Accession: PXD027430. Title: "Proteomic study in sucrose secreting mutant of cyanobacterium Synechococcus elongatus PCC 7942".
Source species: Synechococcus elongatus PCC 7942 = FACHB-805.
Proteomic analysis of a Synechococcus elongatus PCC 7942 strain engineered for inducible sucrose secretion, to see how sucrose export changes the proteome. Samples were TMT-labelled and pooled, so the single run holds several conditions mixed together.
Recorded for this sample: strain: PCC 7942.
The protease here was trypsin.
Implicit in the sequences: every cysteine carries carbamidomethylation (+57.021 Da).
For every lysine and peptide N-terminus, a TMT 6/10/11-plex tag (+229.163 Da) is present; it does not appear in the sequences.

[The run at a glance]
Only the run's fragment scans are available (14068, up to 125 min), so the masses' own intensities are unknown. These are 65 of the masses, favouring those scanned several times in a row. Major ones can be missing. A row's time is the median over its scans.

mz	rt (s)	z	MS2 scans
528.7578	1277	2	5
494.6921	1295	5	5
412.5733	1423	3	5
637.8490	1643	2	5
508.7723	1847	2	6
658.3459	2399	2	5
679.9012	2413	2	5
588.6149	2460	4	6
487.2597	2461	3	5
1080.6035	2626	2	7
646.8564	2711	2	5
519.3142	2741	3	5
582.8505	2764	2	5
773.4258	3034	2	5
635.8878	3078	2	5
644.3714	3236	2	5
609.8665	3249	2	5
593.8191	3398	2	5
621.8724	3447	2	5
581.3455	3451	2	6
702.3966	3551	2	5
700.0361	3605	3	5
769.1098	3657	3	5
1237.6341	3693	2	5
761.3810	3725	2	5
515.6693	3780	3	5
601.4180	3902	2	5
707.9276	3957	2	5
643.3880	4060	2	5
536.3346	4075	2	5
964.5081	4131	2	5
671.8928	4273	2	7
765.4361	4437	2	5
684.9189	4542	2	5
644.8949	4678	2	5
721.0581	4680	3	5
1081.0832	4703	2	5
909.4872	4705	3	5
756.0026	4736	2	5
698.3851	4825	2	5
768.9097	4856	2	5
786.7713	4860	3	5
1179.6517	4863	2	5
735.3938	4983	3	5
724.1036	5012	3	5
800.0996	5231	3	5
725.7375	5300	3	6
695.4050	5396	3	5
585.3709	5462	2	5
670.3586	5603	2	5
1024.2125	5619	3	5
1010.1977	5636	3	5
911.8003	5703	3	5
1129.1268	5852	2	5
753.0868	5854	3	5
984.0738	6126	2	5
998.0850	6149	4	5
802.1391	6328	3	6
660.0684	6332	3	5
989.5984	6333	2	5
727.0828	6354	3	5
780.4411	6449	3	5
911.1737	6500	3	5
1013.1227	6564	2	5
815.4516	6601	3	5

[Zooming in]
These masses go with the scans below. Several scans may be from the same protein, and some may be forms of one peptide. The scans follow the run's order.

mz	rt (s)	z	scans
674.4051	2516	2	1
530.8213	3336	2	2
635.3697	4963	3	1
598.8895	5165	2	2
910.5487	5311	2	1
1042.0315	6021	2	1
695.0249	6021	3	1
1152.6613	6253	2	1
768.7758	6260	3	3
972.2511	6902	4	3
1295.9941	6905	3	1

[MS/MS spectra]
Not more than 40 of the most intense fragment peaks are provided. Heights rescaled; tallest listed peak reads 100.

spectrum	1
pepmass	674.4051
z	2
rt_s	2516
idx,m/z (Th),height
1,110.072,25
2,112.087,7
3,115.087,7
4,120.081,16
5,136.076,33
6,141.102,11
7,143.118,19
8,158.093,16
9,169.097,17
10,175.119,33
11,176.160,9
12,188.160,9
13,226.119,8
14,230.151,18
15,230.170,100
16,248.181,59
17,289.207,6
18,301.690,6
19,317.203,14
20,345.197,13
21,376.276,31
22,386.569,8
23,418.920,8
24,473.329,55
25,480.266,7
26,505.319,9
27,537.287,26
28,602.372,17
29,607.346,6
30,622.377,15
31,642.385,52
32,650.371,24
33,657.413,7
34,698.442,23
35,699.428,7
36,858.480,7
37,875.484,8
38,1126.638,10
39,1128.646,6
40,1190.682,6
Match: SYGLPQPK
Est. probability: 99%
Identified fragments: imm Y (136.076); cleaved tag (230.170); a1 (289.207); b1 (317.203); y1 (376.276); y2 (473.329); b2 (480.266); b3 (537.287); a4 (622.377); b4 (650.371); y4 (698.442); b6 (875.484)

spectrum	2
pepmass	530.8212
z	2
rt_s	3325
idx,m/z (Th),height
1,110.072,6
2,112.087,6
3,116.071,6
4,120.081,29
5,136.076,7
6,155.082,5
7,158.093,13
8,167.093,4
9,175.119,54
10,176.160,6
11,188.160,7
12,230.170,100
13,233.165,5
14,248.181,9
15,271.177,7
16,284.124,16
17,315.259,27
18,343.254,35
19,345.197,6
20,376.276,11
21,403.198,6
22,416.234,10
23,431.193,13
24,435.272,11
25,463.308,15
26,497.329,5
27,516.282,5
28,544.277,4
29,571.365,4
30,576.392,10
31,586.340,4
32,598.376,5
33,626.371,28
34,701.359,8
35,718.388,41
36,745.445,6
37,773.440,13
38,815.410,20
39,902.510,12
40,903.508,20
Match: LPGEFLR
Est. probability: 99%
Identified fragments: imm R-NH3 (112.087); imm F (120.081); internal PG (155.082); y1-NH3 (158.093); y1 (175.119); cleaved tag (230.170); y2-NH3 (271.177); internal PGE (284.124); a1 (315.259); b1 (343.254); internal PGEF (431.193); y3 (435.272); b3 (497.329); internal PGEFL (544.277); a4 (598.376); b4 (626.371); y6-NH3 (701.359); y6 (718.388); a5 (745.445); b5 (773.440)

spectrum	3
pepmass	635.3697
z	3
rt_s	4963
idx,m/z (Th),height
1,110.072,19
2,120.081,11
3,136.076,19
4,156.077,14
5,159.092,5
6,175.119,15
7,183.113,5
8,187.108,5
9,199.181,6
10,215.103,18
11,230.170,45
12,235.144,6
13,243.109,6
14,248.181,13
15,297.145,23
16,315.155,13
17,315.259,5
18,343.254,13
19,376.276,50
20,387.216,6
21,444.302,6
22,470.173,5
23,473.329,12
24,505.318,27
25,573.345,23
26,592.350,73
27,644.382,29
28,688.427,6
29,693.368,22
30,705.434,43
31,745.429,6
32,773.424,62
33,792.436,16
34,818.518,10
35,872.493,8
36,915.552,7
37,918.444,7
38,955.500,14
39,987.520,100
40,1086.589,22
Match: LTEAEVDVILSEK
Est. probability: 99%
Identified fragments: internal VD-CO (187.108); internal VD (215.103); cleaved tag (230.170); a1 (315.259); b1 (343.254); y1 (376.276); b2 (444.302); y2 (505.318); b3 (573.345); y3 (592.350); b4 (644.382); y4 (705.434); a5 (745.429); b5 (773.424); y5 (818.518); b6 (872.493); b7 (987.520); b8 (1086.589)

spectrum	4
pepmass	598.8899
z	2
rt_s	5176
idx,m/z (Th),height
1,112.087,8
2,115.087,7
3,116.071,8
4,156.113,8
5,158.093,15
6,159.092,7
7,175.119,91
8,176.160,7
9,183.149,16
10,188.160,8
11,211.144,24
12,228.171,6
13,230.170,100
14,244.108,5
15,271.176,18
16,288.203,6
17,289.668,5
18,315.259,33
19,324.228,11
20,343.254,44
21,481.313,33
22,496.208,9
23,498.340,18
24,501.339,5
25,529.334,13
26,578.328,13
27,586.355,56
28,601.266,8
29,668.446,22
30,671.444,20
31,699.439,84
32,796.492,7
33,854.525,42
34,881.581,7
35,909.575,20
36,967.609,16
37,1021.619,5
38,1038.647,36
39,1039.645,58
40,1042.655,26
Match: LWGLPLLR
Est. probability: 99%
Identified fragments: imm R-NH3 (112.087); y1-NH3 (158.093); imm W (159.092); y1 (175.119); internal LP-CO (183.149); internal LP (211.144); cleaved tag (230.170); internal WG (244.108); y2-NH3 (271.176); y2 (288.203); a1 (315.259); internal LPL (324.228); b1 (343.254); y4-NH3 (481.313); y4 (498.340); a2 (501.339); b2 (529.334); b3 (586.355); y6 (668.446); a4 (671.444); b4 (699.439); b5 (796.492); y7 (854.525); a6 (881.581); b6 (909.575)

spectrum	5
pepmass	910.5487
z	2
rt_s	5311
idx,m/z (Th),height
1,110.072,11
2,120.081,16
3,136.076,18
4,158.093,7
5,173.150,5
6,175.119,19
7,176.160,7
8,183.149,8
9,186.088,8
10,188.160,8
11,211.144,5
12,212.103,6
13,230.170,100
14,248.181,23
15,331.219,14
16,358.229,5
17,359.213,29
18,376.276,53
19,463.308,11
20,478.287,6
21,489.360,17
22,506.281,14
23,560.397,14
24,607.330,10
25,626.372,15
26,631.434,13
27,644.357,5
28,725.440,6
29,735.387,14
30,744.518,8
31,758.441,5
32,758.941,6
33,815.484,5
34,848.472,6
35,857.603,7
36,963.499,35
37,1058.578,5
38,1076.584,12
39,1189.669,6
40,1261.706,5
Match: EFTQLDIIAAIK
Est. probability: 99%
Identified fragments: imm F (120.081); cleaved tag (230.170); a1 (331.219); b1 (359.213); y1 (376.276); a2 (478.287); y2 (489.360); b2 (506.281); y3 (560.397); b3 (607.330); y4 (631.434); b4 (735.387); y5 (744.518); b5 (848.472); y6 (857.603); b6 (963.499); b7-H2O (1058.578); b7 (1076.584); b8 (1189.669)

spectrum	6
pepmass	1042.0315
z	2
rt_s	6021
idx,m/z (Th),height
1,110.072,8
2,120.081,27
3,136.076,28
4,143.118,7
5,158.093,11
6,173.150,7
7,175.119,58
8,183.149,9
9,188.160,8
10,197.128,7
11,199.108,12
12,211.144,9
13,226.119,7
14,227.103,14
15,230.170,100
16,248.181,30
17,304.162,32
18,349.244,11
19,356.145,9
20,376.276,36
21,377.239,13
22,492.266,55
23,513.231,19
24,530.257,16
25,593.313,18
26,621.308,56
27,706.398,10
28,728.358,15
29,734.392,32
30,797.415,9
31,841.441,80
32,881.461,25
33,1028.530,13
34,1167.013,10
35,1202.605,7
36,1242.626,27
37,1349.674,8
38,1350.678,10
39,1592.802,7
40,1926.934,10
Match: FDEIFFVDLPTPEER
Est. probability: 99%
Identified fragments: imm F (120.081); y1-NH3 (158.093); y1 (175.119); internal LP-CO (183.149); internal PT (199.108); internal LP (211.144); internal PE (227.103); cleaved tag (230.170); y2 (304.162); a1 (349.244); internal PEE (356.145); b1 (377.239); b2 (492.266); y4-NH3 (513.231); y4 (530.257); a3 (593.313); b3 (621.308); a4 (706.398); y6 (728.358); b4 (734.392); y7 (841.441); b5 (881.461); b6 (1028.530); y10 (1202.605); b8 (1242.626); y11 (1349.674); y11 iso1 (1350.678)

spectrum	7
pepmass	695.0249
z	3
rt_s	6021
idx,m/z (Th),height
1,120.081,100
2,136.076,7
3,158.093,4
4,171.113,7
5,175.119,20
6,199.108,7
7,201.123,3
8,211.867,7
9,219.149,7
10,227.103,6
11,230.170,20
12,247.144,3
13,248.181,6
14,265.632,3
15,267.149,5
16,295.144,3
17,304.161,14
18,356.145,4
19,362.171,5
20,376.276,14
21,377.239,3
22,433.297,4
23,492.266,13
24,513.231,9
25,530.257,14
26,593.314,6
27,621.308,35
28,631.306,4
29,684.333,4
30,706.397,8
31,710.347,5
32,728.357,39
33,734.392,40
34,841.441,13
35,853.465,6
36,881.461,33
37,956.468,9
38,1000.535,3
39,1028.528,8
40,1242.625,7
The same neutral mass as scan 6, at another charge and at about the same time. The peaks in common include scan 6's b5, b6, b8, y1, y2, y4, y6 and y7.
Match: FDEIFFVDLPTPEER
Est. probability: 99%
Identified fragments: imm F (120.081); y1-NH3 (158.093); internal PT-CO (171.113); y1 (175.119); internal PT (199.108); internal FV-CO (219.149); internal PE (227.103); cleaved tag (230.170); internal FV (247.144); y4 2+ (265.632); internal FF-CO (267.149); internal FF (295.144); y2 (304.161); internal PEE (356.145); internal FVD (362.171); b1 (377.239); b2 (492.266); y4-NH3 (513.231); y4 (530.257); a3 (593.314); b3 (621.308); y5 (631.306); a4 (706.397); y6-H2O (710.347); y6 (728.357); b4 (734.392); y7 (841.441); a5 (853.465); b5 (881.461); y8 (956.468); a6 (1000.535); b6 (1028.528); b8 (1242.625)

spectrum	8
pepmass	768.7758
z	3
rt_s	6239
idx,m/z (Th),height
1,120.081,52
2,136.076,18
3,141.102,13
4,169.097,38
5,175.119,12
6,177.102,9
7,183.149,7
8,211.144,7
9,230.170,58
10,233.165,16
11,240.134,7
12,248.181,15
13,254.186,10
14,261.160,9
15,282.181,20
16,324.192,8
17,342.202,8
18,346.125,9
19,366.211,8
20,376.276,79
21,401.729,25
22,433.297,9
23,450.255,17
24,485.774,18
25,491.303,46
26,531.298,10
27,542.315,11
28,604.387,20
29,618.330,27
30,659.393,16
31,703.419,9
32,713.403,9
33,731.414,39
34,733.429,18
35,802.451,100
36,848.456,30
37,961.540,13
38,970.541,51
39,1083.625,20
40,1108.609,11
Match: TAESIAPAILFIDELDK
Est. probability: 99%
Identified fragments: imm F (120.081); internal AP-CO (141.102); internal AP (169.097); cleaved tag (230.170); internal LF-CO (233.165); internal APA (240.134); internal LF (261.160); internal IAP (282.181); y1 (376.276); y2 (491.303); b3 (531.298); y3 (604.387); b4 (618.330); a5 (703.419); b5-H2O (713.403); b5 (731.414); y4 (733.429); b6 (802.451); y5 (848.456); y6 (961.540); b8 (970.541); b9 (1083.625); y7 (1108.609)

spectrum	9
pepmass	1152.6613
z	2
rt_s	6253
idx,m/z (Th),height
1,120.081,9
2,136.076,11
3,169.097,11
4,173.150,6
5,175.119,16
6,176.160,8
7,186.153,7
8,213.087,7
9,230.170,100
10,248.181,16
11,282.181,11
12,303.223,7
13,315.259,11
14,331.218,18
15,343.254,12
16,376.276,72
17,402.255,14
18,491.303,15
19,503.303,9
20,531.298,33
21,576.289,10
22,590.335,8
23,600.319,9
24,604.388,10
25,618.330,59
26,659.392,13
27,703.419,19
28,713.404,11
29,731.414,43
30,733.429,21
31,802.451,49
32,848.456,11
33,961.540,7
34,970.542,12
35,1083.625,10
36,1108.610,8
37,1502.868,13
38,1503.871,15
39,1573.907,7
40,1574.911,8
Same neutral mass as scan 8, in a different charge state and at about the same time. Recurring here: that scan's b9, y1, y2, y3, y4, y5, y6 and y7.
Match: TAESIAPAILFIDELDK
Est. probability: 99%
Identified fragments: imm F (120.081); internal AP (169.097); cleaved tag (230.170); internal IAP (282.181); a1 (303.223); b1 (331.218); y1 (376.276); b2 (402.255); y2 (491.303); a3 (503.303); b3 (531.298); a4 (590.335); b4-H2O (600.319); y3 (604.388); b4 (618.330); a5 (703.419); b5-H2O (713.404); b5 (731.414); y4 (733.429); b6 (802.451); y5 (848.456); y6 (961.540); b8 (970.542); b9 (1083.625); y7 (1108.610); y11 (1502.868); y11 iso1 (1503.871); y12 (1573.907); y12 iso1 (1574.911)

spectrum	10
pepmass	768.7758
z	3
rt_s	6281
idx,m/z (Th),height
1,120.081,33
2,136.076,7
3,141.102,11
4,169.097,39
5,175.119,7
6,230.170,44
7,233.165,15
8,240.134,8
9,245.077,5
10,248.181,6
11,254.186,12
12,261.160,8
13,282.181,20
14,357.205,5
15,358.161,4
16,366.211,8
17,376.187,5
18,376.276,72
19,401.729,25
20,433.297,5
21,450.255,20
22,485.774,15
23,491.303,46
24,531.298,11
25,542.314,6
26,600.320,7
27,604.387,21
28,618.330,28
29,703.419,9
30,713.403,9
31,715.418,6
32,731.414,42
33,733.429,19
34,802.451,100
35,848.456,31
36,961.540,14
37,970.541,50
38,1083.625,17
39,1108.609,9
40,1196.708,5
Same precursor as scan 8. Shared peaks include that scan's b9, y1, y2, y3, y4, y5, y6 and y7.
Match: TAESIAPAILFIDELDK
Est. probability: 99%
Identified fragments: imm F (120.081); internal AP-CO (141.102); internal AP (169.097); cleaved tag (230.170); internal LF-CO (233.165); internal APA (240.134); internal DE (245.077); internal LF (261.160); internal IAP (282.181); internal IDE (358.161); internal FID (376.187); y1 (376.276); y2 (491.303); b3 (531.298); b4-H2O (600.320); y3 (604.387); b4 (618.330); a5 (703.419); b5-H2O (713.403); y4-H2O (715.418); b5 (731.414); y4 (733.429); b6 (802.451); y5 (848.456); y6 (961.540); b8 (970.541); b9 (1083.625); y7 (1108.609); b10 (1196.708)

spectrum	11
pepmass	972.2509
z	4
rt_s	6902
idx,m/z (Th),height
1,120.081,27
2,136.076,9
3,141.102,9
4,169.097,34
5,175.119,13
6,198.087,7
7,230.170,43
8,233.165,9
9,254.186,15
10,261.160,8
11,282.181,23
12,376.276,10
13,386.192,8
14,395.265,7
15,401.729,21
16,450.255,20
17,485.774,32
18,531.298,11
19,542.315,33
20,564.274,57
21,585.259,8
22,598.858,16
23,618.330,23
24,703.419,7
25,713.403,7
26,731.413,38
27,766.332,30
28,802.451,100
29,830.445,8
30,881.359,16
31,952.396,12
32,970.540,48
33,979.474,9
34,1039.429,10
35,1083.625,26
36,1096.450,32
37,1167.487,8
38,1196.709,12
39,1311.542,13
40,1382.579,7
Against scan 9, the neutral mass is about 1581.67 Da heavier. Shared peaks include that scan's b3, b4, b5, b6, b8 and b9.
Match: TAESIAPAILFIDELDKAFAGSAGSADSDGGTSSR
Est. probability: 99%
Identified fragments: imm F (120.081); internal AP-CO (141.102); internal AP (169.097); y1 (175.119); cleaved tag (230.170); internal LF-CO (233.165); internal LF (261.160); internal IAP (282.181); internal PAIL (395.265); b3 (531.298); y6 (564.274); b4 (618.330); a5 (703.419); b5-H2O (713.403); b5 (731.413); y8 (766.332); b6 (802.451); y9 (881.359); y10 (952.396); b8 (970.540); y19 2+ (979.474); y11 (1039.429); b9 (1083.625); y12 (1096.450); y13 (1167.487); b10 (1196.709); y15 (1311.542); y16 (1382.579)

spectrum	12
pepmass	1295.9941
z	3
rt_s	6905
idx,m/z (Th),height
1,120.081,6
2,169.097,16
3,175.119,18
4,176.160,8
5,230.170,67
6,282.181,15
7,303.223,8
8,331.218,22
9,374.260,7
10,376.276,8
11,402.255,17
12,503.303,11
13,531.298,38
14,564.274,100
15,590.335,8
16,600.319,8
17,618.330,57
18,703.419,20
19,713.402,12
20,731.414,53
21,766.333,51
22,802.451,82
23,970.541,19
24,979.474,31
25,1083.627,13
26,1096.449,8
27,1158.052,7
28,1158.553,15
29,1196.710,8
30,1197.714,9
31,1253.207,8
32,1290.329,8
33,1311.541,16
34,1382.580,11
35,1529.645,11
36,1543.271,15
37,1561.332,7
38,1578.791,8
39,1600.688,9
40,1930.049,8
The same neutral mass as scan 11, in a different charge state and at about the same time. The peaks in common include scan 11's b10, y1, y6, y8, y12, y15, y16 and y19 2+.
Match: TAESIAPAILFIDELDKAFAGSAGSADSDGGTSSR
Est. probability: 99%
Identified fragments: imm F (120.081); internal AP (169.097); y1 (175.119); cleaved tag (230.170); internal IAP (282.181); a1 (303.223); b1 (331.218); a2 (374.260); b2 (402.255); a3 (503.303); b3 (531.298); y6 (564.274); a4 (590.335); b4-H2O (600.319); b4 (618.330); a5 (703.419); b5-H2O (713.402); b5 (731.414); y8 (766.333); b6 (802.451); b8 (970.541); y19 2+ (979.474); b9 (1083.627); y12 (1096.449); y22 2+ (1158.052); y22 2+ iso1 (1158.553); b10 (1196.710); b10 iso1 (1197.714); precursor-NH3 3+ (1290.329); y15 (1311.541); y16 (1382.580); y17 (1529.645); y18 (1600.688)

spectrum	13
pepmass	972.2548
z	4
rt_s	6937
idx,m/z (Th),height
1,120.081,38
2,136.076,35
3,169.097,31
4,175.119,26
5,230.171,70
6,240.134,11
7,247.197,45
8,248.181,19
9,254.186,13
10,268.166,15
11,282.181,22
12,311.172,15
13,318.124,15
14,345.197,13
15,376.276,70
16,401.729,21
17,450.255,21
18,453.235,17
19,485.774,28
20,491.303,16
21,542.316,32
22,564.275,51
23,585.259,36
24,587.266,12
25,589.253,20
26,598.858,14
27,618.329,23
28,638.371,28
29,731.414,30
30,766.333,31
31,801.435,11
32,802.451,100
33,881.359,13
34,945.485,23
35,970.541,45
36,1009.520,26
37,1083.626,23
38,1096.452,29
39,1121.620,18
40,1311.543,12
Same precursor as scan 11. Shared peaks include scan 11's b8, b9, y1, y6, y8, y9, y12 and y15.
Match: TAESIAPAILFIDELDKAFAGSAGSADSDGGTSSR
Est. probability: 90%
Identified fragments: imm F (120.081); y1 (175.119); cleaved tag (230.171); internal APA (240.134); internal IAP (282.181); y6 (564.275); b4 (618.329); b5 (731.414); y8 (766.333); b6 (802.451); y9 (881.359); b8 (970.541); b9 (1083.626); y12 (1096.452); y15 (1311.543)

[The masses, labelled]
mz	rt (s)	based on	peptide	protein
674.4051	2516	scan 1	SYGLPQPK	Uncharacterized AAA domain-containing protein ycf46 (Q31R70)
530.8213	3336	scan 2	LPGEFLR	Uncharacterized AAA domain-containing protein ycf46 (Q31R70)
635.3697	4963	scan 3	LTEAEVDVILSEK	Uncharacterized AAA domain-containing protein ycf46 (Q31R70)
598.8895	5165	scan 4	LWGLPLLR	Uncharacterized AAA domain-containing protein ycf46 (Q31R70)
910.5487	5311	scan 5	EFTQLDIIAAIK	Uncharacterized AAA domain-containing protein ycf46 (Q31R70)
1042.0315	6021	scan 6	FDEIFFVDLPTPEER	Uncharacterized AAA domain-containing protein ycf46 (Q31R70)
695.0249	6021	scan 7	FDEIFFVDLPTPEER	Uncharacterized AAA domain-containing protein ycf46 (Q31R70)
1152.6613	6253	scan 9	TAESIAPAILFIDELDK	Uncharacterized AAA domain-containing protein ycf46 (Q31R70)
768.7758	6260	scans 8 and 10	TAESIAPAILFIDELDK	Uncharacterized AAA domain-containing protein ycf46 (Q31R70)
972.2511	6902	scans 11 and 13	TAESIAPAILFIDELDKAFAGSAGSADSDGGTSSR	Uncharacterized AAA domain-containing protein ycf46 (Q31R70)
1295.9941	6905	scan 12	TAESIAPAILFIDELDKAFAGSAGSADSDGGTSSR	Uncharacterized AAA domain-containing protein ycf46 (Q31R70)

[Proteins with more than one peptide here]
- Scans 1, 2, 3, 4, 5, 6, 7, 8, 9, 10, 11, 12 and 13: 8 peptides of Uncharacterized AAA domain-containing protein ycf46 (Synpcc7942_0417, Q31R70). These scans cover residues 196-208, 253-260, 282-289, 314-348, 376-382, 386-400 and 452-463 of its 502 residues.